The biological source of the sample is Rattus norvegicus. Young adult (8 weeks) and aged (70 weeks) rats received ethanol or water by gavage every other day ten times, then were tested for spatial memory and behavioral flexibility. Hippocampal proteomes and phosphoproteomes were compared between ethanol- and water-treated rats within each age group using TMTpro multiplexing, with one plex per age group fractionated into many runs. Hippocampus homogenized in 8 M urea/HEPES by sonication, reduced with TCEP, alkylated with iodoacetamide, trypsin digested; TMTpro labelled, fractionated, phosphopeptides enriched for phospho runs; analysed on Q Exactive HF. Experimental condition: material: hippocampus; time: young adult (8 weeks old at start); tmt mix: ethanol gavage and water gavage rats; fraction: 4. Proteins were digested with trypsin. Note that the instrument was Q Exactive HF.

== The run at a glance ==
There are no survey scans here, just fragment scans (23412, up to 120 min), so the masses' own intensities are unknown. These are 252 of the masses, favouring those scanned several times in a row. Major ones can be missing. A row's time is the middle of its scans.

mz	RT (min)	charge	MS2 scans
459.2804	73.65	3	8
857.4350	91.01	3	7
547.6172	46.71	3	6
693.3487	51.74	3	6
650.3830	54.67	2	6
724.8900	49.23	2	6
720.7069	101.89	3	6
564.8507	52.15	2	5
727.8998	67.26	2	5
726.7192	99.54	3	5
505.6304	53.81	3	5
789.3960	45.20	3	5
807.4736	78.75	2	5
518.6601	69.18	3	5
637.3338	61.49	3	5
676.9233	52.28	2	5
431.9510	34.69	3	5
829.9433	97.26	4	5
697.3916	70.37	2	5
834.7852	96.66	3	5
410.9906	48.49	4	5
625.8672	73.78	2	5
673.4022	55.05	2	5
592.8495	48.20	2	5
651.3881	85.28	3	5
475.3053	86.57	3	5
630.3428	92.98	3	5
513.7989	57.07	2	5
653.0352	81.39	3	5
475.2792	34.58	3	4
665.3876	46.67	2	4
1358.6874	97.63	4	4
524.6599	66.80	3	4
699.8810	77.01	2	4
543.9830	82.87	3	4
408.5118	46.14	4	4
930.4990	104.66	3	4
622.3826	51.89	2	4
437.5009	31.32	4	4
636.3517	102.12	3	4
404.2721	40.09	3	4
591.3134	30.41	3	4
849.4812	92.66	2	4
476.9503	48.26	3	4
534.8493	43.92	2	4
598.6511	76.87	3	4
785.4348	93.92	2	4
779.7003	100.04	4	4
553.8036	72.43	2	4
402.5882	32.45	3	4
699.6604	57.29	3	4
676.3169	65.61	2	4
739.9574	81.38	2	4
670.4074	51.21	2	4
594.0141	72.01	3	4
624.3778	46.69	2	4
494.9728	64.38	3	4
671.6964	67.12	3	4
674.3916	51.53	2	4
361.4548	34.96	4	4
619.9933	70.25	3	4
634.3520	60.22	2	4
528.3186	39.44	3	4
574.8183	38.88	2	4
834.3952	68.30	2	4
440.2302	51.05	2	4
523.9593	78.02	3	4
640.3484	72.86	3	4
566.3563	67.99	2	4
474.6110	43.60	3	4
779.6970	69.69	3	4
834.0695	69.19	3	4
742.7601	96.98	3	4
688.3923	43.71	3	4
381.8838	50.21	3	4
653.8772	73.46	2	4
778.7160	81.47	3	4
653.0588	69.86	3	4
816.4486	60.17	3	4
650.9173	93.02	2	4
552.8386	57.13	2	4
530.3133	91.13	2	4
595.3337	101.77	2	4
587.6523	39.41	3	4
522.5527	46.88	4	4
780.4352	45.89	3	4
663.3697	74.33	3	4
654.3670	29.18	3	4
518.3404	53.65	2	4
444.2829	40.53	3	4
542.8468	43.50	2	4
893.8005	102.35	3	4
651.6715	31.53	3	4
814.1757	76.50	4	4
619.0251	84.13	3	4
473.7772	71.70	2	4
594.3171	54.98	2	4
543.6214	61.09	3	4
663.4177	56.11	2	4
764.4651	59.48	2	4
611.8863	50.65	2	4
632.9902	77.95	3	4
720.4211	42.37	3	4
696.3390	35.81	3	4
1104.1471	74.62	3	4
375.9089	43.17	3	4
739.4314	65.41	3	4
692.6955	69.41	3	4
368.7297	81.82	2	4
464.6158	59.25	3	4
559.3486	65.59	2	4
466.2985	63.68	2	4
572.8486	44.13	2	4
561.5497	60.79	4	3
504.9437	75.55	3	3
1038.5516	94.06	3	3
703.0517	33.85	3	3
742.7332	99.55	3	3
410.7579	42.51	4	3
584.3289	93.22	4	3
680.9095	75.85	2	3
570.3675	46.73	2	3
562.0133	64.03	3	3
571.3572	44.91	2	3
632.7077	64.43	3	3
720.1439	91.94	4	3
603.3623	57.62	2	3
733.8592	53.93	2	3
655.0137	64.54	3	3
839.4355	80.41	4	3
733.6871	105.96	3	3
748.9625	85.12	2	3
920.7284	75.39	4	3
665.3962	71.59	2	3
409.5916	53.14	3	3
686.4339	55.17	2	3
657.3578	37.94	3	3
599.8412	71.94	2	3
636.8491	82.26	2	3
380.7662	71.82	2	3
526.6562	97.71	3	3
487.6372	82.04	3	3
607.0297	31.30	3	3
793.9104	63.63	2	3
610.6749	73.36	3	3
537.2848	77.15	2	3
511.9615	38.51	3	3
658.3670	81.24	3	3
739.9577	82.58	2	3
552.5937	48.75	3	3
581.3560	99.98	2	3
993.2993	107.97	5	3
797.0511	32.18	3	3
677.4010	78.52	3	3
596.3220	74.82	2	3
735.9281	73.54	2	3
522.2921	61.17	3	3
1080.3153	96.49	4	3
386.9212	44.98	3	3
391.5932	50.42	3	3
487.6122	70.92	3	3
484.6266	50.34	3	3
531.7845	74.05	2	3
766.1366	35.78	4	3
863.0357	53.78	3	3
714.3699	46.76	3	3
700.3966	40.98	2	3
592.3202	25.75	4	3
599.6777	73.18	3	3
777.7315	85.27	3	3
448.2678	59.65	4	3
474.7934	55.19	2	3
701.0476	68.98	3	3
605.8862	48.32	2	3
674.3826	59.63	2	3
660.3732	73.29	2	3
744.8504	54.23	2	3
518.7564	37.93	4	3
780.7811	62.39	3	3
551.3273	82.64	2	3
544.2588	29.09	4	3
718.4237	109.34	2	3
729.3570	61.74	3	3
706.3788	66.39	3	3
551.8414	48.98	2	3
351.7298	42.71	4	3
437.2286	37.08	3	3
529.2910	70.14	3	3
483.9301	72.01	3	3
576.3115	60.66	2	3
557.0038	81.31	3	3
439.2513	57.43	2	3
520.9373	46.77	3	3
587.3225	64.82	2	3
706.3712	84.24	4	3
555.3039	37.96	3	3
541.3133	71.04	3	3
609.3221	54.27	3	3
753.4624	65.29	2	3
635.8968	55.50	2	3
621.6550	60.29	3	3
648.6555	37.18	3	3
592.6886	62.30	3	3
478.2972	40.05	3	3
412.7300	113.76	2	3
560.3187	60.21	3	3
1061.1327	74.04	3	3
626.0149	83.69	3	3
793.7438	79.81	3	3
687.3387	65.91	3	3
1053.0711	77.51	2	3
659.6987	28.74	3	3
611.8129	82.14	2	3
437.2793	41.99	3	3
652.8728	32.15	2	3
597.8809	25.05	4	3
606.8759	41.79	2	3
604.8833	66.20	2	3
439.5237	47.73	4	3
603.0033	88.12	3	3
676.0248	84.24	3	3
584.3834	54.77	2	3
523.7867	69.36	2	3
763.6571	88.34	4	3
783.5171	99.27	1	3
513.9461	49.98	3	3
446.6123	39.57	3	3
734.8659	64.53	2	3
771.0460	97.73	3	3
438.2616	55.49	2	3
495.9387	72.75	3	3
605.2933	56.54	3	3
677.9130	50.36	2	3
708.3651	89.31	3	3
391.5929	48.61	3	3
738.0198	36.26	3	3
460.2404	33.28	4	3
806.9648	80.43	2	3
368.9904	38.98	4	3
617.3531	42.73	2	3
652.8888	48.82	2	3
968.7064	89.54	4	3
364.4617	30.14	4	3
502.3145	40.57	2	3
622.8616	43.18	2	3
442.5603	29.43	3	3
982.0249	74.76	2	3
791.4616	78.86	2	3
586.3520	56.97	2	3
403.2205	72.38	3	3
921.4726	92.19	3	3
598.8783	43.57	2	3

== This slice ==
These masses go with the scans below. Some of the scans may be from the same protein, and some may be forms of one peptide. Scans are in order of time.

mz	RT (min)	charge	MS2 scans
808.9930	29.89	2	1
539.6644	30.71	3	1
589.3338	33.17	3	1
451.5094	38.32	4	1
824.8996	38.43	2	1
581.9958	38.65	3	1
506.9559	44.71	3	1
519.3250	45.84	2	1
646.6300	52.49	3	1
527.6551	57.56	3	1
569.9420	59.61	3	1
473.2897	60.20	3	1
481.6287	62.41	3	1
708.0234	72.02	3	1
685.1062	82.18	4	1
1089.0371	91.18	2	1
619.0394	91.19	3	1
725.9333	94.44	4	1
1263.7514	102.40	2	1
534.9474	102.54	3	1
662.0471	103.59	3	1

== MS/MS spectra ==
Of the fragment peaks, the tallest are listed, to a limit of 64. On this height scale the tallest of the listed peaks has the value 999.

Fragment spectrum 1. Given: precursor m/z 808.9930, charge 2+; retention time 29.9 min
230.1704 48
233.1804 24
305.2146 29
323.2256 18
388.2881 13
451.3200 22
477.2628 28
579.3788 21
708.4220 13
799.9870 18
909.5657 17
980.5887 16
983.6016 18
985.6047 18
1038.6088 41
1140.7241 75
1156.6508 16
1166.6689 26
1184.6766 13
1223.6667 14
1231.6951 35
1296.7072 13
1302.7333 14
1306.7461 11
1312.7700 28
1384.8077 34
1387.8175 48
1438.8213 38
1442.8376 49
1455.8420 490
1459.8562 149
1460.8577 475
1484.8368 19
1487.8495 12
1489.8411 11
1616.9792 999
Potential peptides:
1. (+304.21)-GDK(+304.21)AGEK(+304.21): 90%
Protein: Dual specificity calcium/calmodulin-dependent 3',5'-cyclic nucleotide phosphodiesterase 1C (Pde1c, Q63421)
Fragment matches: 305.2146 is intact tag | 451.3200 is y(1) | 477.2628 is b(2) | 708.4220 is y(4) | 799.9870 is precursor-H2O^2 | 909.5657 is b(3) | 1140.7241 is y(5) | 1166.6689 is b(6) | 1616.9792 is precursor

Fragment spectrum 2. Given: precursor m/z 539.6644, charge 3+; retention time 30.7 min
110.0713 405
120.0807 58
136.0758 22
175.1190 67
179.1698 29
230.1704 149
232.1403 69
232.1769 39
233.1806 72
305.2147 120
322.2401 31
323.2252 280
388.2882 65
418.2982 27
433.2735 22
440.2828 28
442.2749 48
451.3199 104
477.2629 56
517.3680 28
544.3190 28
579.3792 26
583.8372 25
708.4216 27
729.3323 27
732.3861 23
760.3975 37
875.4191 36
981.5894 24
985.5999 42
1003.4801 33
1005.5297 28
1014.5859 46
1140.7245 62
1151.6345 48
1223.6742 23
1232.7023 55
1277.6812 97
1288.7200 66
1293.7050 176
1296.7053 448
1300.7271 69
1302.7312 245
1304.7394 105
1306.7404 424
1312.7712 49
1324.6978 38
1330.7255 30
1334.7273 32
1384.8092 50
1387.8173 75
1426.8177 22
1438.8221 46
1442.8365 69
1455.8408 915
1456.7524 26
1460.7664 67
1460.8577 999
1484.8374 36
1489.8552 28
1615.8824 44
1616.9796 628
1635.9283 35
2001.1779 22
The same neutral mass as scan 1, at another charge. Shared peaks include that scan's b(2), y(1), y(4) and y(5).
Potential peptides:
1. (+304.21)-GDK(+304.21)AGEK(+304.21): 85%
2. another sequence or form: 15%
Protein: Dual specificity calcium/calmodulin-dependent 3',5'-cyclic nucleotide phosphodiesterase 1C (Pde1c, Q63421)
Fragment matches: 305.2147 is intact tag | 451.3199 is y(1) | 477.2629 is b(2) | 583.8372 is b(6)^2 | 708.4216 is y(4) | 1140.7245 is y(5) | 1616.9796 is precursor

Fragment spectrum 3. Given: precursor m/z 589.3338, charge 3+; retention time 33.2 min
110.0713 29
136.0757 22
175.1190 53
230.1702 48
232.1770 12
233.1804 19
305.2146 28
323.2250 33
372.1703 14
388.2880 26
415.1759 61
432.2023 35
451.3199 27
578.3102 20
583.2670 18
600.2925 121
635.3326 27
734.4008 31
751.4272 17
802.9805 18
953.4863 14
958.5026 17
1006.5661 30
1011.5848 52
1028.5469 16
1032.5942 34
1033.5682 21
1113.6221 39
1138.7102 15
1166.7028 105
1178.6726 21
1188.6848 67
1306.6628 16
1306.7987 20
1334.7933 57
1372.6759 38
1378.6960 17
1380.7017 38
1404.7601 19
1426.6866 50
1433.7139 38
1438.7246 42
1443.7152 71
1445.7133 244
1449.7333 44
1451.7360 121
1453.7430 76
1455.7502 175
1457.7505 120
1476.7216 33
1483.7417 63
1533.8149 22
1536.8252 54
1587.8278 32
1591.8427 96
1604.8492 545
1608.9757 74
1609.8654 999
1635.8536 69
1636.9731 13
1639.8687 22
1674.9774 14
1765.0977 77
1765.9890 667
Potential peptides:
1. (+304.21)-GSEGVK(+304.21)PAPC(+57.02)R: 90%
Protein: Microtubule-actin crosslinking factor 1 (Macf1, M9MMM9)
Fragment matches: 175.1190 is y(1) | 305.2146 is intact tag | 415.1759 is y(3)-NH3 | 432.2023 is y(3) | 578.3102 is b(3) | 583.2670 is y(5)-NH3 | 600.2925 is y(5) | 635.3326 is b(4) | 734.4008 is b(5) | 1032.5942 is y(6) | 1138.7102 is a(6) | 1166.7028 is b(6) | 1188.6848 is y(8) | 1306.7987 is a(8) | 1334.7933 is b(8) | 1404.7601 is y(10) | 1765.9890 is precursor

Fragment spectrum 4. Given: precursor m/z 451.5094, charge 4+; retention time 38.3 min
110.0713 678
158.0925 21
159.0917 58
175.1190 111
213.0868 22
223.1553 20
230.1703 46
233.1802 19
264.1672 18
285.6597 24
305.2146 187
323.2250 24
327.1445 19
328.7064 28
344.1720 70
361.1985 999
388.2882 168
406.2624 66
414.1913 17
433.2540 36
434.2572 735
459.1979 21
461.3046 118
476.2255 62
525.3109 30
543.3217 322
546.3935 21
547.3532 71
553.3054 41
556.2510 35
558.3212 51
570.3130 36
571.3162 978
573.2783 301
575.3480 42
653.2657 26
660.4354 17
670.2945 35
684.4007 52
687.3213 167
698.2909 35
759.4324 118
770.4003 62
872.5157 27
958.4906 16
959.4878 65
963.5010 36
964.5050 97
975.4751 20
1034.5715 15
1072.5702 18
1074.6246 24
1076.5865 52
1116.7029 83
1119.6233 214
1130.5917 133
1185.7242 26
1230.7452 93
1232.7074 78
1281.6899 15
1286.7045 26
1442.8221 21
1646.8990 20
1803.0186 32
Potential peptides:
1. (+304.21)-EHIK(+304.21)NPDWR: 99%
Protein: Importin subunit beta-1 (Kpnb1, P52296)
Fragment matches: 110.0713 is imm(H) | 158.0925 is y(1)-NH3 | 159.0917 is imm(W) | 175.1190 is y(1) | 213.0868 is int. PD | 305.2146 is intact tag | 344.1720 is y(2)-NH3 | 361.1985 is y(2) | 406.2624 is a(1) | 434.2572 is b(1) | 459.1979 is y(3)-NH3 | 476.2255 is y(3) | 543.3217 is a(2) | 546.3935 is int. IK(+304.21) | 547.3532 is int. K(+304.21)N | 553.3054 is b(2)-H2O | 556.2510 is y(4)-NH3 | 571.3162 is b(2) | 573.2783 is y(4) | 660.4354 is int. IK(+304.21)N | 670.2945 is y(5)-NH3 | 684.4007 is b(3) | 687.3213 is y(5) | 759.4324 is int. K(+304.21)NPD | 1116.7029 is b(4) | 1119.6233 is y(6) | 1230.7452 is b(5) | 1232.7074 is y(7) | 1442.8221 is b(7) | 1803.0186 is precursor

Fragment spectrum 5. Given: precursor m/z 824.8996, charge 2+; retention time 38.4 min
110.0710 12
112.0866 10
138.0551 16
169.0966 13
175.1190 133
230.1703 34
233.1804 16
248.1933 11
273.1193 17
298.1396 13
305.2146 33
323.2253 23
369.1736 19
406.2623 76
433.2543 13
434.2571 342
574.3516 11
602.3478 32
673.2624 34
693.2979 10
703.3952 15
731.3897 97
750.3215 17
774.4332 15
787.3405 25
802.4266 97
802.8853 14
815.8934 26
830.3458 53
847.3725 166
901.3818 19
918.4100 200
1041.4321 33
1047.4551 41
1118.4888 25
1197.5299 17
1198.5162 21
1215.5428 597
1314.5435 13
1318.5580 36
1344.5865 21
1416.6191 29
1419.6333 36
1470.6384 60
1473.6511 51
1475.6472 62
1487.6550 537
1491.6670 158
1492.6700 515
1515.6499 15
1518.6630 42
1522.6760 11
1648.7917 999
Potential peptides:
1. (+304.21)-EPAEAPGGGTGMDR: 99%
Protein: Scaffold attachment factor B1 (Safb, O88453)
Fragment matches: 112.0866 is imm(R-NH3) | 169.0966 is int. PA | 175.1190 is y(1) | 273.1193 is y(2)-NH3 | 298.1396 is int. PAE | 305.2146 is intact tag | 406.2623 is a(1) | 434.2571 is b(1) | 574.3516 is a(3) | 602.3478 is b(3) | 693.2979 is y(7) | 703.3952 is a(4) | 731.3897 is b(4) | 750.3215 is y(8) | 774.4332 is a(5) | 802.4266 is b(5) | 815.8934 is precursor-H2O^2 | 830.3458 is y(9)-NH3 | 847.3725 is y(9) | 901.3818 is y(10)-NH3 | 918.4100 is y(10) | 1047.4551 is y(11) | 1118.4888 is y(12) | 1197.5299 is y(13)-H2O | 1198.5162 is y(13)-NH3 | 1215.5428 is y(13) | 1648.7917 is precursor

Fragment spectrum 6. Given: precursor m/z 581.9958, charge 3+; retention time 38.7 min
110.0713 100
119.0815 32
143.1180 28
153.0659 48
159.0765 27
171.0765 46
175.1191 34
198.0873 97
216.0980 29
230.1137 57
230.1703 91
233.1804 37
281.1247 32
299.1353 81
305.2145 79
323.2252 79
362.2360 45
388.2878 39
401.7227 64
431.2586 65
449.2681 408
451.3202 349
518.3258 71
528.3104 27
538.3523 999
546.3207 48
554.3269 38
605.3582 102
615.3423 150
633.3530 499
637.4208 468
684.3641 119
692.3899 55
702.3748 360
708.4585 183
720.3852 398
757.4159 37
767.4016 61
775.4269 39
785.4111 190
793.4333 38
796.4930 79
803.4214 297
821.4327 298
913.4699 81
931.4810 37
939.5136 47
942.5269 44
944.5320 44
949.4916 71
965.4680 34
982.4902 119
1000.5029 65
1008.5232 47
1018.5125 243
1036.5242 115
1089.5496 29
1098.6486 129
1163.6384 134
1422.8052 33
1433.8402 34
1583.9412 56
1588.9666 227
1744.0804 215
Potential peptides:
1. (+304.21)-GSPSSTQSAVSK(+304.21): 99%
Protein: NADH dehydrogenase [ubiquinone] iron-sulfur protein 7, mitochondrial (Ndufs7, A6K8N6)
Fragment matches: 159.0765 is int. SA | 198.0873 is int. QS-H2O | 216.0980 is int. QS | 230.1137 is int. TQ | 305.2145 is intact tag | 362.2360 is b(1) | 431.2586 is b(2)-H2O | 449.2681 is b(2) | 451.3202 is y(1) | 518.3258 is a(3) | 528.3104 is b(3)-H2O | 538.3523 is y(2) | 546.3207 is b(3) | 605.3582 is a(4) | 615.3423 is b(4)-H2O | 633.3530 is b(4) | 637.4208 is y(3) | 692.3899 is a(5) | 702.3748 is b(5)-H2O | 708.4585 is y(4) | 720.3852 is b(5) | 793.4333 is a(6) | 803.4214 is b(6)-H2O | 821.4327 is b(6) | 931.4810 is b(7)-H2O | 949.4916 is b(7) | 1008.5232 is a(8) | 1018.5125 is b(8)-H2O | 1036.5242 is b(8) | 1089.5496 is b(9)-H2O

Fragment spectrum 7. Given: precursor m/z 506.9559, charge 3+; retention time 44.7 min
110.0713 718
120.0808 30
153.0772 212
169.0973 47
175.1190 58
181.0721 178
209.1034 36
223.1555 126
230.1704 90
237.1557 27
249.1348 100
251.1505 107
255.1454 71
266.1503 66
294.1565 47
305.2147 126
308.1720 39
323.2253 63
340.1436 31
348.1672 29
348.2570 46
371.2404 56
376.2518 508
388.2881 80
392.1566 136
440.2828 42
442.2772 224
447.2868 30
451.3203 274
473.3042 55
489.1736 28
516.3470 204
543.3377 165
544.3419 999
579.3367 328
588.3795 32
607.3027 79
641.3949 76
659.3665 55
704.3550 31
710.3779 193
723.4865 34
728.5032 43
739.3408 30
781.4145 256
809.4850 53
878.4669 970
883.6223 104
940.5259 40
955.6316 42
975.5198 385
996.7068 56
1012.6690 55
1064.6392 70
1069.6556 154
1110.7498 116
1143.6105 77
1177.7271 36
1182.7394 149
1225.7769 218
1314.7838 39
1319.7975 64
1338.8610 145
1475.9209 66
Potential peptides:
1. (+304.21)-APAPPAMHAVPR: 99%
Protein: F-box and leucine-rich repeat protein 18 (Fbxl18, D3ZU50)
Fragment matches: 110.0713 is imm(H) | 169.0973 is int. PA | 175.1190 is y(1) | 209.1034 is int. HA | 255.1454 is y(2)-NH3 | 266.1503 is int. PAP | 305.2147 is intact tag | 308.1720 is int. HAV | 340.1436 is int. AMH | 348.2570 is a(1) | 371.2404 is y(3) | 376.2518 is b(1) | 442.2772 is y(4) | 473.3042 is b(2) | 516.3470 is a(3) | 544.3419 is b(3) | 579.3367 is y(5) | 607.3027 is int. PAMHAV | 641.3949 is b(4) | 710.3779 is y(6) | 781.4145 is y(7) | 809.4850 is b(6) | 878.4669 is y(8) | 940.5259 is b(7) | 975.5198 is y(9) | 1143.6105 is y(11)

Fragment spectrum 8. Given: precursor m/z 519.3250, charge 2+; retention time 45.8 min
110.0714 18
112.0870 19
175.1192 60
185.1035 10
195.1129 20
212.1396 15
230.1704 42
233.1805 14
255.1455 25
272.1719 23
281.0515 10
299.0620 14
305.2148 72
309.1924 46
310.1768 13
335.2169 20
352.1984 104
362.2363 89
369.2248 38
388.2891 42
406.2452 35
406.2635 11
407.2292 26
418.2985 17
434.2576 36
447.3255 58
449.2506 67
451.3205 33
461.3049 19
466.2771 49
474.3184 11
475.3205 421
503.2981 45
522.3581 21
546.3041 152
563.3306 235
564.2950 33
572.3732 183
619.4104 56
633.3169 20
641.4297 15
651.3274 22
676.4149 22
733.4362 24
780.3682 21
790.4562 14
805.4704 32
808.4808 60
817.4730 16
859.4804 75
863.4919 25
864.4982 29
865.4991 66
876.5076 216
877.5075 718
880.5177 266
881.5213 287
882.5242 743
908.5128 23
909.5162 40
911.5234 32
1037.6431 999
Potential peptides:
1. (+304.21)-GLPPPPR: 60%
2. (+304.21)-GIPPPPR: 40%
Protein: a variant or close relative of Scaffold attachment factor B1 (Safb, O88453)
Fragment matches under the best match: 112.0870 is imm(R-NH3) | 175.1192 is y(1) | 255.1455 is y(2)-NH3 | 272.1719 is y(2) | 305.2148 is intact tag | 352.1984 is y(3)-NH3 | 362.2363 is b(1) | 369.2248 is y(3) | 447.3255 is a(2) | 449.2506 is y(4)-NH3 | 466.2771 is y(4) | 475.3205 is b(2) | 546.3041 is y(5)-NH3 | 563.3306 is y(5) | 572.3732 is b(3) | 676.4149 is y(6) | 1037.6431 is precursor

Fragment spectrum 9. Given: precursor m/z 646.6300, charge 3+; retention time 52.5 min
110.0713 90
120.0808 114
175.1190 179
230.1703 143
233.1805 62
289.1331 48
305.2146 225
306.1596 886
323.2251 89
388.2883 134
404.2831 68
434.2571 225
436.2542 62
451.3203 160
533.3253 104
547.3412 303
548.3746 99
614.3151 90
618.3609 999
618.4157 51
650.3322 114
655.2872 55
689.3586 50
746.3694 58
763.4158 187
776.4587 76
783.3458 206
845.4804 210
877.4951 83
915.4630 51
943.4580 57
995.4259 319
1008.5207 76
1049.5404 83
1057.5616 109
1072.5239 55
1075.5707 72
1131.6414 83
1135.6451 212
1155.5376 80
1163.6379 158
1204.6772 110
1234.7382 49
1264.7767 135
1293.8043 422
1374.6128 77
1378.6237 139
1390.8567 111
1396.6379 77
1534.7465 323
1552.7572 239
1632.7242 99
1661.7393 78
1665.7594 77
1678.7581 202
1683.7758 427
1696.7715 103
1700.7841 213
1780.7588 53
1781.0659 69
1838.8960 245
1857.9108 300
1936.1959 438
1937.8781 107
Potential peptides:
1. (+304.21)-EVSRS(+79.97)PDQFSDMR: 95%
Protein: LIM domain 7 (Lmo7, A0ABK0LP56)
Fragment matches: 120.0808 is imm(F) | 175.1190 is y(1) | 289.1331 is y(2)-NH3 | 305.2146 is intact tag | 306.1596 is y(2) | 434.2571 is b(1) | 533.3253 is b(2) | 655.2872 is y(5) | 776.4587 is b(4) | 783.3458 is y(6) | 845.4804 is b(5)-H3PO4 | 915.4630 is a(5) | 943.4580 is b(5) | 995.4259 is y(8) | 1057.5616 is b(7)-H3PO4 | 1155.5376 is b(7) | 1534.7465 is b(11)-H3PO4 | 1632.7242 is b(11) | 1937.8781 is precursor

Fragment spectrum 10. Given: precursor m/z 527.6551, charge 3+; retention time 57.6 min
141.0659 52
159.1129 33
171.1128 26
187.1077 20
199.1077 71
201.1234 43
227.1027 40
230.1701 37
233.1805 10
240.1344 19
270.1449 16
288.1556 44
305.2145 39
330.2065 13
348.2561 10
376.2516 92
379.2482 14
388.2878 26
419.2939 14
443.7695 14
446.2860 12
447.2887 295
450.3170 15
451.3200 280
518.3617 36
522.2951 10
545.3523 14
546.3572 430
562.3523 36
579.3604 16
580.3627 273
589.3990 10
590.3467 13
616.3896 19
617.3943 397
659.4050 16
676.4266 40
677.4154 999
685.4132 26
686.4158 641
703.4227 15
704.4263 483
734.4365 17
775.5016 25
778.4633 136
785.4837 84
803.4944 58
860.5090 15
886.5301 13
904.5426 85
Potential peptides:
1. (+304.21)-AAVASVTPEK(+304.21): 99%
Protein: Rho guanine nucleotide exchange factor 2 (Arhgef2, Q5FVC2)
Fragment matches: 159.1129 is int. SV-CO | 171.1128 is int. AV | 187.1077 is int. SV | 199.1077 is int. TP | 201.1234 is int. VT | 227.1027 is int. PE | 270.1449 is int. SVT-H2O | 288.1556 is int. SVT | 305.2145 is intact tag | 330.2065 is y(3)-H2O^2 | 348.2561 is a(1) | 376.2516 is b(1) | 419.2939 is a(2) | 447.2887 is b(2) | 451.3200 is y(1) | 518.3617 is a(3) | 546.3572 is b(3) | 562.3523 is y(2)-H2O | 580.3627 is y(2) | 589.3990 is a(4) | 617.3943 is b(4) | 659.4050 is y(3)-H2O | 676.4266 is a(5) | 677.4154 is y(3) | 686.4158 is b(5)-H2O | 704.4263 is b(5) | 775.5016 is a(6) | 778.4633 is y(4) | 785.4837 is b(6)-H2O | 803.4944 is b(6) | 860.5090 is y(5)-NH3 | 886.5301 is b(7)-H2O | 904.5426 is b(7)

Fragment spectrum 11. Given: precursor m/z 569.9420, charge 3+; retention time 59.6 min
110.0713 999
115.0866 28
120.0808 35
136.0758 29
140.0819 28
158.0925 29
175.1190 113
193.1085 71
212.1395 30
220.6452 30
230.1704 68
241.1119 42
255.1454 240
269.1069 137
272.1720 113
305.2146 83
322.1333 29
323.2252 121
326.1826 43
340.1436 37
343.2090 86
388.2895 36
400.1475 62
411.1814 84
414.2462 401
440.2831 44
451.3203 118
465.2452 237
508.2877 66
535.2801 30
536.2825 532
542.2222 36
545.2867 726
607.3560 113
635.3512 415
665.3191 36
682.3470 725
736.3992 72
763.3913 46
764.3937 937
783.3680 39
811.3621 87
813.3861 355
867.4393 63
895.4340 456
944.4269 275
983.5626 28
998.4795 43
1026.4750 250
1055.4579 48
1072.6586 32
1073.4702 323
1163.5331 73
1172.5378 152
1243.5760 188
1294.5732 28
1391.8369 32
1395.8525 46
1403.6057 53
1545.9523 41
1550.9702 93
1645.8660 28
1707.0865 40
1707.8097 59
Potential peptides:
1. (+304.21)-C(+57.02)AVEMMHMAAPR: 99%
Protein: NADH dehydrogenase [ubiquinone] iron-sulfur protein 7, mitochondrial (Ndufs7, A6K8N6)
Fragment matches: 110.0713 is imm(H) | 158.0925 is y(1)-NH3 | 175.1190 is y(1) | 241.1119 is int. MH-CO | 255.1454 is y(2)-NH3 | 269.1069 is int. MH | 272.1720 is y(2) | 305.2146 is intact tag | 326.1826 is y(3)-NH3 | 340.1436 is int. HMA | 343.2090 is y(3) | 400.1475 is int. MMH | 411.1814 is int. HMAA | 414.2462 is y(4) | 465.2452 is b(1) | 508.2877 is a(2) | 536.2825 is b(2) | 545.2867 is y(5) | 607.3560 is a(3) | 635.3512 is b(3) | 665.3191 is y(6)-NH3 | 682.3470 is y(6) | 736.3992 is a(4) | 764.3937 is b(4) | 813.3861 is y(7) | 867.4393 is a(5) | 895.4340 is b(5) | 944.4269 is y(8) | 998.4795 is a(6) | 1026.4750 is b(6) | 1055.4579 is y(9)-H2O | 1073.4702 is y(9) | 1163.5331 is b(7) | 1172.5378 is y(10) | 1243.5760 is y(11) | 1294.5732 is b(8) | 1707.8097 is precursor

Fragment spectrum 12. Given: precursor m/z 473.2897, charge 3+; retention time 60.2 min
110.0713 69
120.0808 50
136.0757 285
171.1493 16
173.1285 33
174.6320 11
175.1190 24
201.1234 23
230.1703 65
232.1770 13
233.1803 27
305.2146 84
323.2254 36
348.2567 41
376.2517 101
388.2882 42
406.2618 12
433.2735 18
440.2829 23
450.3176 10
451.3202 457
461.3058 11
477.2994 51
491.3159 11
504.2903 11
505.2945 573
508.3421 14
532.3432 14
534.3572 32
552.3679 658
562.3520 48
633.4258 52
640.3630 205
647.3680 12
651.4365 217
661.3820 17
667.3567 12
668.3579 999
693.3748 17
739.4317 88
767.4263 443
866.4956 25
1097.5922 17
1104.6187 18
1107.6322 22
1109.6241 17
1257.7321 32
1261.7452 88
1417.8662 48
Potential peptides:
1. (+304.21)-AEYVVTK(+304.21): 99%
Protein: NADH dehydrogenase [ubiquinone] iron-sulfur protein 7, mitochondrial (Ndufs7, A6K8N6)
Fragment matches: 136.0757 is imm(Y) | 173.1285 is int. VT-CO | 201.1234 is int. VT | 305.2146 is intact tag | 348.2567 is a(1) | 376.2517 is b(1) | 451.3202 is y(1) | 477.2994 is a(2) | 505.2945 is b(2) | 534.3572 is y(2)-H2O | 552.3679 is y(2) | 633.4258 is y(3)-H2O | 640.3630 is a(3) | 651.4365 is y(3) | 668.3579 is b(3) | 739.4317 is a(4) | 767.4263 is b(4) | 866.4956 is b(5)

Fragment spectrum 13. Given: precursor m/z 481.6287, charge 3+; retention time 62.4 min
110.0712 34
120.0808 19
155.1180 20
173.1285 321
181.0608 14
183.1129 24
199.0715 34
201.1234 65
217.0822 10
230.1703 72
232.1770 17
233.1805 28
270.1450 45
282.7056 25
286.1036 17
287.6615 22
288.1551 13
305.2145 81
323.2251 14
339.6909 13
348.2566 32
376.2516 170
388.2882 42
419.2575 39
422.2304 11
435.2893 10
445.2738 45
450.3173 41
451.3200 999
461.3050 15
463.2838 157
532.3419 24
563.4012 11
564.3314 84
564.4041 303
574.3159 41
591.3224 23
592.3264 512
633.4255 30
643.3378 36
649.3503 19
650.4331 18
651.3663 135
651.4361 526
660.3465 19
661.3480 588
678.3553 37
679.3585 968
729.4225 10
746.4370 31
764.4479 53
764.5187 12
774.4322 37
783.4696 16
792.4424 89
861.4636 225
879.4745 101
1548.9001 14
Potential peptides:
1. (+304.21)-ASESISLK(+304.21): 99%
Protein: LIM domain 7 (Lmo7, A0ABK0LP56)
Fragment matches: 173.1285 is int. SI-CO | 183.1129 is int. SI-H2O | 199.0715 is int. SE-H2O | 201.1234 is int. SI | 217.0822 is int. SE | 270.1450 is int. SIS-H2O | 282.7056 is y(2)^2 | 288.1551 is int. SIS | 305.2145 is intact tag | 348.2566 is a(1) | 376.2516 is b(1) | 435.2893 is a(2) | 445.2738 is b(2)-H2O | 451.3200 is y(1) | 463.2838 is b(2) | 564.3314 is a(3) | 564.4041 is y(2) | 574.3159 is b(3)-H2O | 592.3264 is b(3) | 633.4255 is y(3)-H2O | 651.3663 is a(4) | 651.4361 is y(3) | 661.3480 is b(4)-H2O | 679.3585 is b(4) | 764.4479 is a(5) | 764.5187 is y(4) | 774.4322 is b(5)-H2O | 792.4424 is b(5) | 861.4636 is b(6)-H2O | 879.4745 is b(6)

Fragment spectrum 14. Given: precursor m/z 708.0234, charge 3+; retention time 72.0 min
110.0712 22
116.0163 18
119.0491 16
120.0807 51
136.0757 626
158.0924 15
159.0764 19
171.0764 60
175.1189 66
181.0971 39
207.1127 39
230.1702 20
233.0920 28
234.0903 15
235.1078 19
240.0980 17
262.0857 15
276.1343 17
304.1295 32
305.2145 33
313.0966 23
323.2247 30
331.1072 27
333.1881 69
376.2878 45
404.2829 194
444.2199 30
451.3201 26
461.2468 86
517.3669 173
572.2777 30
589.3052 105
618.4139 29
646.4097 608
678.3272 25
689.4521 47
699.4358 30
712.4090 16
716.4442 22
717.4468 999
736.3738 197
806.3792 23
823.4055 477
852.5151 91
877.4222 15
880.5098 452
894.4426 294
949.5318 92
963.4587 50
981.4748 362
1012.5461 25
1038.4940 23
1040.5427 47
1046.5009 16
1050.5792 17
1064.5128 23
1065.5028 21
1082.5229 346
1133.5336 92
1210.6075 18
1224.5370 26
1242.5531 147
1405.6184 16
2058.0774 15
Potential peptides:
1. (+304.21)-VIEAYC(+57.02)TSASFQQGTR: 99%
Protein: Rho guanine nucleotide exchange factor 6 (Arhgef6, Q5XXR3)
Fragment matches: 120.0807 is imm(F) | 136.0757 is imm(Y) | 158.0924 is y(1)-NH3 | 159.0764 is int. SA | 175.1189 is y(1) | 207.1127 is int. AY-CO | 234.0903 is int. C(+57.02)T-CO | 235.1078 is int. AY | 262.0857 is int. C(+57.02)T | 276.1343 is int. FQ | 305.2145 is intact tag | 333.1881 is y(3) | 376.2878 is a(1) | 404.2829 is b(1) | 444.2199 is y(4)-NH3 | 461.2468 is y(4) | 517.3669 is b(2) | 572.2777 is y(5)-NH3 | 589.3052 is y(5) | 618.4139 is a(3) | 646.4097 is b(3) | 689.4521 is a(4) | 699.4358 is b(4)-H2O | 717.4468 is b(4) | 736.3738 is y(6) | 806.3792 is y(7)-NH3 | 823.4055 is y(7) | 852.5151 is a(5) | 877.4222 is y(8)-NH3 | 880.5098 is b(5) | 894.4426 is y(8) | 963.4587 is y(9)-H2O | 981.4748 is y(9) | 1012.5461 is a(6) | 1040.5427 is b(6) | 1064.5128 is y(10)-H2O | 1065.5028 is y(10)-NH3 | 1082.5229 is y(10) | 1210.6075 is b(8)-H2O | 1224.5370 is y(11)-H2O | 1242.5531 is y(11) | 1405.6184 is y(12)

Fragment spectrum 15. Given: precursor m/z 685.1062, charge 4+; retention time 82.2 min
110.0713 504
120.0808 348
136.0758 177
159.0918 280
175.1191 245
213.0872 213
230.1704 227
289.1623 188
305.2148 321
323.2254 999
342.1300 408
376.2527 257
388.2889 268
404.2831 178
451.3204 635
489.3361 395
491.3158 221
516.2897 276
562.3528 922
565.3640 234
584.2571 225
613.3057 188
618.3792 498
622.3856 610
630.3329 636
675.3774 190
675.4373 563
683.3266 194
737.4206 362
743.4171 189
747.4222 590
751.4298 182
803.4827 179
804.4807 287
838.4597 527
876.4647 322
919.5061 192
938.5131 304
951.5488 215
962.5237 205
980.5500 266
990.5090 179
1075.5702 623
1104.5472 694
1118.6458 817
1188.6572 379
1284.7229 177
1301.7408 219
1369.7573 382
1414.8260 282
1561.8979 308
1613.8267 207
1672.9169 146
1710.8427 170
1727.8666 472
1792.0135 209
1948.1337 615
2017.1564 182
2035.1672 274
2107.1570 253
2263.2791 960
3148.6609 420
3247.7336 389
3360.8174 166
Potential peptides:
1. (+304.21)-AIEEEGGNPDEIEVISEGNK(+304.21): 99%
Protein: Scaffold attachment factor B1 (Safb, O88453)
Fragment matches: 305.2148 is intact tag | 342.1300 is int. PDE | 376.2527 is b(1) | 451.3204 is y(1) | 489.3361 is b(2) | 565.3640 is y(2) | 584.2571 is int. PDEIE | 618.3792 is b(3) | 622.3856 is y(3) | 683.3266 is int. PDEIEV | 747.4222 is b(4) | 751.4298 is y(4) | 838.4597 is y(5) | 876.4647 is b(5) | 951.5488 is y(6) | 990.5090 is b(7) | 1104.5472 is b(8)

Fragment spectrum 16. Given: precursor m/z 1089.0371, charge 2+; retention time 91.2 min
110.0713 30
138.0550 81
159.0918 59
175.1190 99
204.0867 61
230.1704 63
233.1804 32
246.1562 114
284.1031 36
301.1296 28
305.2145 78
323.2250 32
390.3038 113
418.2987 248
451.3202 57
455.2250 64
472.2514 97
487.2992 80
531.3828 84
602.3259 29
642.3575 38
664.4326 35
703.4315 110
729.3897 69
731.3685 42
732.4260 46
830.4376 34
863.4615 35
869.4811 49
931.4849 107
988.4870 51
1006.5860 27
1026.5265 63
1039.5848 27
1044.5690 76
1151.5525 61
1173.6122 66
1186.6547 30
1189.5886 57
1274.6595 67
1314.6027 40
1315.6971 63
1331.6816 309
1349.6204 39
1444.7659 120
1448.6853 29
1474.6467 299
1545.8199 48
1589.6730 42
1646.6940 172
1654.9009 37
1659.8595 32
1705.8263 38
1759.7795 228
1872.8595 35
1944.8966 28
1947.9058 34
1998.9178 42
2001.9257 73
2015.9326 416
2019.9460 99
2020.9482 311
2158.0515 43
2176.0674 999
Potential peptides:
1. (+304.21)-ILGDC(+57.02)YYC(+57.02)VSGLPEAR: 99%
Protein: Adenylate cyclase type 5 (Adcy5, Q04400) (or a close relative)
Fragment matches: 175.1190 is y(1) | 246.1562 is y(2) | 305.2145 is intact tag | 390.3038 is a(1) | 418.2987 is b(1) | 455.2250 is y(4)-NH3 | 472.2514 is y(4) | 531.3828 is b(2) | 642.3575 is y(6) | 703.4315 is b(4) | 729.3897 is y(7) | 863.4615 is b(5) | 988.4870 is y(9) | 1026.5265 is b(6) | 1151.5525 is y(10) | 1189.5886 is b(7) | 1349.6204 is b(8) | 1448.6853 is b(9) | 1474.6467 is y(12) | 1589.6730 is y(13) | 1646.6940 is y(14) | 1705.8263 is b(12) | 1759.7795 is y(15)

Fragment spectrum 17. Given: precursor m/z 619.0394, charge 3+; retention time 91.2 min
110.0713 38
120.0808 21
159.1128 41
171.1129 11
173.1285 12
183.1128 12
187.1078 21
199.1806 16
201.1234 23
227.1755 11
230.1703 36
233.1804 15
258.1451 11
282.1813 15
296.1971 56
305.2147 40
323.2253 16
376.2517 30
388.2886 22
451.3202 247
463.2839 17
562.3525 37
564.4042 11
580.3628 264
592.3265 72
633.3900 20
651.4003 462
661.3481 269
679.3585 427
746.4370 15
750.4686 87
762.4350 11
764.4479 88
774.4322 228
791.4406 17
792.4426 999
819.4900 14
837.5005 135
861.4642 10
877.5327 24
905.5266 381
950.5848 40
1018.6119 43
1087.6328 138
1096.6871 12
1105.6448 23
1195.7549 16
Potential peptides:
1. (+304.21)-ASESLILSVAEK(+304.21): 99%
Protein: MIA SH3 domain ER export factor 3 (Mia3, A0ABK0LMS4)
Fragment matches: 159.1128 is int. SV-CO | 171.1129 is int. VA | 173.1285 is int. SL-CO | 183.1128 is int. SL-H2O | 187.1078 is int. SV | 199.1806 is int. LI-CO | 201.1234 is int. SL | 227.1755 is int. LI | 258.1451 is int. SVA | 305.2147 is intact tag | 376.2517 is b(1) | 451.3202 is y(1) | 463.2839 is b(2) | 562.3525 is y(2)-H2O | 580.3628 is y(2) | 592.3265 is b(3) | 633.3900 is y(3)-H2O | 651.4003 is y(3) | 661.3481 is b(4)-H2O | 679.3585 is b(4) | 750.4686 is y(4) | 764.4479 is a(5) | 774.4322 is b(5)-H2O | 792.4426 is b(5) | 819.4900 is y(5)-H2O | 837.5005 is y(5) | 877.5327 is a(6) | 905.5266 is b(6) | 950.5848 is y(6) | 1018.6119 is b(7) | 1087.6328 is b(8)-H2O | 1105.6448 is b(8)

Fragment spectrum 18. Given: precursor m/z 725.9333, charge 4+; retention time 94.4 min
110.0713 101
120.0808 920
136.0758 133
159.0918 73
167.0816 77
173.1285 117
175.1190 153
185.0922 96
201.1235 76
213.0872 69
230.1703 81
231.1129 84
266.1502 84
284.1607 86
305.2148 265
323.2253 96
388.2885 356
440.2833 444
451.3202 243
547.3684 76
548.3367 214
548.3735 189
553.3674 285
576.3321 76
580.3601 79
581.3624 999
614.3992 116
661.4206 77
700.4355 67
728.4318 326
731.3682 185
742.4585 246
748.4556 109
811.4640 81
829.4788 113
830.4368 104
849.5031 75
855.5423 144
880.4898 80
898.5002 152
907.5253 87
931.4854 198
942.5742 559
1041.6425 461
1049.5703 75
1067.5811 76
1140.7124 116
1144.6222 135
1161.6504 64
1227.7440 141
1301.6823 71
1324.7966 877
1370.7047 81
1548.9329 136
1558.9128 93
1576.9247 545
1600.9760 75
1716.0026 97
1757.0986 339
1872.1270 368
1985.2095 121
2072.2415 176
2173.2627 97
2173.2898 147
Potential peptides:
1. (+304.21)-YIFTSLDK(+304.21)PSVVSLQNLIVR: 99%
Protein: Rho guanine nucleotide exchange factor 2 (Arhgef2, Q5FVC2)
Fragment matches: 120.0808 is imm(F) | 136.0758 is imm(Y) | 167.0816 is int. PS-H2O | 173.1285 is int. SL-CO | 175.1190 is y(1) | 185.0922 is int. PS | 201.1235 is int. SL | 266.1502 is int. PSV-H2O | 284.1607 is int. PSV | 305.2148 is intact tag | 440.2833 is a(1) | 548.3367 is int. DK(+304.21) | 553.3674 is a(2) | 581.3624 is b(2) | 614.3992 is y(5) | 661.4206 is int. LDK(+304.21) | 700.4355 is a(3) | 728.4318 is b(3) | 742.4585 is y(6) | 748.4556 is int. SLDK(+304.21) | 811.4640 is b(4)-H2O | 829.4788 is b(4) | 855.5423 is y(7) | 898.5002 is b(5)-H2O | 942.5742 is y(8) | 1041.6425 is y(9) | 1140.7124 is y(10) | 1144.6222 is b(7) | 1227.7440 is y(11) | 1324.7966 is y(12) | 1548.9329 is a(8) | 1558.9128 is b(8)-H2O | 1576.9247 is b(8) | 1757.0986 is y(13) | 1872.1270 is y(14) | 1985.2095 is y(15) | 2072.2415 is y(16) | 2173.2898 is y(17)

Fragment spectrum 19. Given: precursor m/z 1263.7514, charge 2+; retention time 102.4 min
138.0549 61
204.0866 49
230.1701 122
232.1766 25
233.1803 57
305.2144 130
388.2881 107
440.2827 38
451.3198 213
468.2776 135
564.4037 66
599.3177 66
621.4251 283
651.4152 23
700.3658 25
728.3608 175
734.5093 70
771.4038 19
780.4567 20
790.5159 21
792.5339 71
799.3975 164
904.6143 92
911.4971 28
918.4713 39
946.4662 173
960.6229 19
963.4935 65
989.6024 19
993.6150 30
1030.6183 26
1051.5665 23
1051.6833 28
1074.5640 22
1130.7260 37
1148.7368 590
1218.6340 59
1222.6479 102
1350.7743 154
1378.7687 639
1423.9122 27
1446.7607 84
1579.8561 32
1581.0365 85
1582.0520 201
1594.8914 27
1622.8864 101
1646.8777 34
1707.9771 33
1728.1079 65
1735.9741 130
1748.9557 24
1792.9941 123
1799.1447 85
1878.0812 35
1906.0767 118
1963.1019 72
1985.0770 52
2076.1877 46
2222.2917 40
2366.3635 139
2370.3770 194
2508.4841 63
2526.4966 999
Potential peptides:
1. (+304.21)-YMEAFK(+304.21)PFLGIGLK(+304.21): 99%
Protein: Importin subunit beta-1 (Kpnb1, P52296)
Fragment matches: 305.2144 is intact tag | 440.2827 is a(1) | 451.3198 is y(1) | 468.2776 is b(1) | 564.4037 is y(2) | 599.3177 is b(2) | 621.4251 is y(3) | 651.4152 is int. AFK(+304.21) | 700.3658 is a(3) | 728.3608 is b(3) | 734.5093 is y(4) | 771.4038 is a(4) | 780.4567 is int. EAFK(+304.21) | 790.5159 is int. K(+304.21)PFL | 799.3975 is b(4) | 904.6143 is y(6) | 918.4713 is a(5) | 946.4662 is b(5) | 1051.6833 is y(7) | 1148.7368 is y(8) | 1350.7743 is a(6) | 1378.7687 is b(6) | 1581.0365 is y(9) | 1594.8914 is a(8) | 1622.8864 is b(8) | 1707.9771 is a(9) | 1728.1079 is y(10) | 1735.9741 is b(9) | 1792.9941 is b(10) | 1799.1447 is y(11) | 1878.0812 is a(11) | 1906.0767 is b(11) | 1963.1019 is b(12) | 2076.1877 is b(13) | 2526.4966 is precursor

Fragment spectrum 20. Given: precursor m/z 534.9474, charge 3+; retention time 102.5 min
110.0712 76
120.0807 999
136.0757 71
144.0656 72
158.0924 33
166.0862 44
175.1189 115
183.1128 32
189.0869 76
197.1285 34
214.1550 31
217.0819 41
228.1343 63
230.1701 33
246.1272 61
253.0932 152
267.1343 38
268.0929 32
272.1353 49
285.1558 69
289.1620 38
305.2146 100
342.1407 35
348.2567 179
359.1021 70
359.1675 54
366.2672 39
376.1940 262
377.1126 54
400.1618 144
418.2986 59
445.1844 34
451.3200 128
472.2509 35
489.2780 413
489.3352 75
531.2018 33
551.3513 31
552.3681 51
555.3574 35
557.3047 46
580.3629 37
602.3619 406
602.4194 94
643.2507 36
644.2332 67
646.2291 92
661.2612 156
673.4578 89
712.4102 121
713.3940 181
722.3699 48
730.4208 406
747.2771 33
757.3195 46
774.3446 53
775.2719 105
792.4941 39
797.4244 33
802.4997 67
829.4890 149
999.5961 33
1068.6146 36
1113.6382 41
Potential peptides:
1. DTC(+57.02)LNGLVQLLSNR: 99%
Protein: AP-3 complex subunit beta (Ap3b2, A0ABK0LE23)
Fragment matches: 158.0924 is y(1)-NH3 | 175.1189 is y(1) | 189.0869 is a(2) | 217.0819 is b(2) | 228.1343 is int. LN | 272.1353 is y(2)-NH3 | 285.1558 is int. LNG | 289.1620 is y(2) | 359.1021 is b(3)-H2O | 359.1675 is y(3)-NH3 | 376.1940 is y(3) | 377.1126 is b(3) | 445.1844 is int. C(+57.02)LNG | 472.2509 is y(4)-NH3 | 489.2780 is y(4) | 602.3619 is y(5) | 643.2507 is b(6)-H2O | 644.2332 is b(6)-NH3 | 661.2612 is b(6) | 712.4102 is y(6)-H2O | 713.3940 is y(6)-NH3 | 730.4208 is y(6) | 757.3195 is b(7)-NH3 | 774.3446 is b(7) | 829.4890 is y(7) | 999.5961 is y(9) | 1113.6382 is y(10)

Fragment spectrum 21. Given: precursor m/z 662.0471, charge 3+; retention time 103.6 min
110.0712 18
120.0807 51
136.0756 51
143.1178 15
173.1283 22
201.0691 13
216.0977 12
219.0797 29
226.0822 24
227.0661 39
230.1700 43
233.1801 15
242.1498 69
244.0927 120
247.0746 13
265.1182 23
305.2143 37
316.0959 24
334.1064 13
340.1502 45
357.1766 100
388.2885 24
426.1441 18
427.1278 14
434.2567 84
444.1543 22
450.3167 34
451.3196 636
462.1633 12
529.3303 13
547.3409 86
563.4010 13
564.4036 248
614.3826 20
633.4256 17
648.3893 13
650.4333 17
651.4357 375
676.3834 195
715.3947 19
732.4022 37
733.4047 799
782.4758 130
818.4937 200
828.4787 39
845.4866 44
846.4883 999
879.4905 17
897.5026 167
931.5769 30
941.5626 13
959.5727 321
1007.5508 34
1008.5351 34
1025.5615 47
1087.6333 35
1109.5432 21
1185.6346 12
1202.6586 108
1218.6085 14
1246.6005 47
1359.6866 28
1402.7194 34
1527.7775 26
Potential peptides:
1. (+304.21)-ELEGLLQDMSIK(+304.21): 99%
Protein: MIA SH3 domain ER export factor 3 (Mia3, A0ABK0LMS4)
Fragment matches: 201.0691 is int. MS-H2O | 216.0977 is int. QD-CO | 219.0797 is int. MS | 242.1498 is int. LQ | 244.0927 is int. QD | 247.0746 is int. DM | 305.2143 is intact tag | 316.0959 is int. DMS-H2O | 334.1064 is int. DMS | 357.1766 is int. LQD | 434.2567 is b(1) | 451.3196 is y(1) | 462.1633 is int. QDMS | 529.3303 is b(2)-H2O | 547.3409 is b(2) | 564.4036 is y(2) | 633.4256 is y(3)-H2O | 648.3893 is a(3) | 651.4357 is y(3) | 676.3834 is b(3) | 715.3947 is b(4)-H2O | 733.4047 is b(4) | 782.4758 is y(4) | 818.4937 is a(5) | 828.4787 is b(5)-H2O | 846.4883 is b(5) | 879.4905 is y(5)-H2O | 897.5026 is y(5) | 931.5769 is a(6) | 941.5626 is b(6)-H2O | 959.5727 is b(6) | 1007.5508 is y(6)-H2O | 1008.5351 is y(6)-NH3 | 1025.5615 is y(6) | 1087.6333 is b(7) | 1185.6346 is b(8)-NH3 | 1202.6586 is b(8) | 1402.7194 is b(10)-H2O

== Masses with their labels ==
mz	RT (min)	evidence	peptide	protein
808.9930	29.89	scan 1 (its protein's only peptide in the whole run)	(+304.21)-GDK(+304.21)AGEK(+304.21)	Pde1c (rests on one peptide)
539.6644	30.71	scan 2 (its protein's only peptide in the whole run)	(+304.21)-GDK(+304.21)AGEK(+304.21)	Pde1c (rests on one peptide)
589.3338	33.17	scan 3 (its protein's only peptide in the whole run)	(+304.21)-GSEGVK(+304.21)PAPC(+57.02)R	Macf1 (rests on one peptide)
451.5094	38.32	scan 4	(+304.21)-EHIK(+304.21)NPDWR	Kpnb1
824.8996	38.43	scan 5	(+304.21)-EPAEAPGGGTGMDR	Safb
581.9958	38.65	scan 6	(+304.21)-GSPSSTQSAVSK(+304.21)	Ndufs7
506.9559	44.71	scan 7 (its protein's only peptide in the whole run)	(+304.21)-APAPPAMHAVPR	Fbxl18 (rests on one peptide)
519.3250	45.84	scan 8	(+304.21)-GLPPPPR (I or L uncertain)	a variant or close relative of Safb
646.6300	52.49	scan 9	(+304.21)-EVSRS(+79.97)PDQFSDMR	Lmo7
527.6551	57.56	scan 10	(+304.21)-AAVASVTPEK(+304.21)	Arhgef2
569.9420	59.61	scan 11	(+304.21)-C(+57.02)AVEMMHMAAPR	Ndufs7
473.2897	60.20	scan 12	(+304.21)-AEYVVTK(+304.21)	Ndufs7
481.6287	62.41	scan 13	(+304.21)-ASESISLK(+304.21)	Lmo7
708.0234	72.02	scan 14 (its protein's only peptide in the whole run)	(+304.21)-VIEAYC(+57.02)TSASFQQGTR	Arhgef6 (rests on one peptide)
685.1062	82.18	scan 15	(+304.21)-AIEEEGGNPDEIEVISEGNK(+304.21)	Safb
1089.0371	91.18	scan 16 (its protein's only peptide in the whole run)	(+304.21)-ILGDC(+57.02)YYC(+57.02)VSGLPEAR	Adcy5 (or a close relative) (rests on one peptide)
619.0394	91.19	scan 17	(+304.21)-ASESLILSVAEK(+304.21)	Mia3
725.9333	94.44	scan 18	(+304.21)-YIFTSLDK(+304.21)PSVVSLQNLIVR	Arhgef2
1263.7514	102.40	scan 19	(+304.21)-YMEAFK(+304.21)PFLGIGLK(+304.21)	Kpnb1
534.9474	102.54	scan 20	DTC(+57.02)LNGLVQLLSNR	Ap3b2
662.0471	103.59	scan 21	(+304.21)-ELEGLLQDMSIK(+304.21)	Mia3

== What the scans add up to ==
- Scans 4 and 19: 2 peptides of Importin subunit beta-1 (Kpnb1, P52296). These scans cover residues 372-380 and 645-658 of its 875 residues.
- Scans 5, 8 and 15: 3 peptides of Scaffold attachment factor B1 (Safb, O88453) or of its close relatives.
- Scans 6, 11 and 12: 3 peptides of NADH dehydrogenase [ubiquinone] iron-sulfur protein 7, mitochondrial (Ndufs7, A6K8N6). These scans cover residues 36-47, 65-71 and 94-105 of its 218 residues.
- Scans 9 and 13: 2 peptides of LIM domain 7 (Lmo7, A0ABK0LP56). These scans cover residues 1057-1069 and 1211-1218 of its 1729 residues.
- Scans 10 and 18: 2 peptides of Rho guanine nucleotide exchange factor 2 (Arhgef2, Q5FVC2). These scans cover residues 511-530 and 789-798 of its 985 residues.
- Scans 17 and 21: 2 peptides of MIA SH3 domain ER export factor 3 (Mia3, A0ABK0LMS4). These scans cover residues 935-946 and 969-980 of its 1968 residues.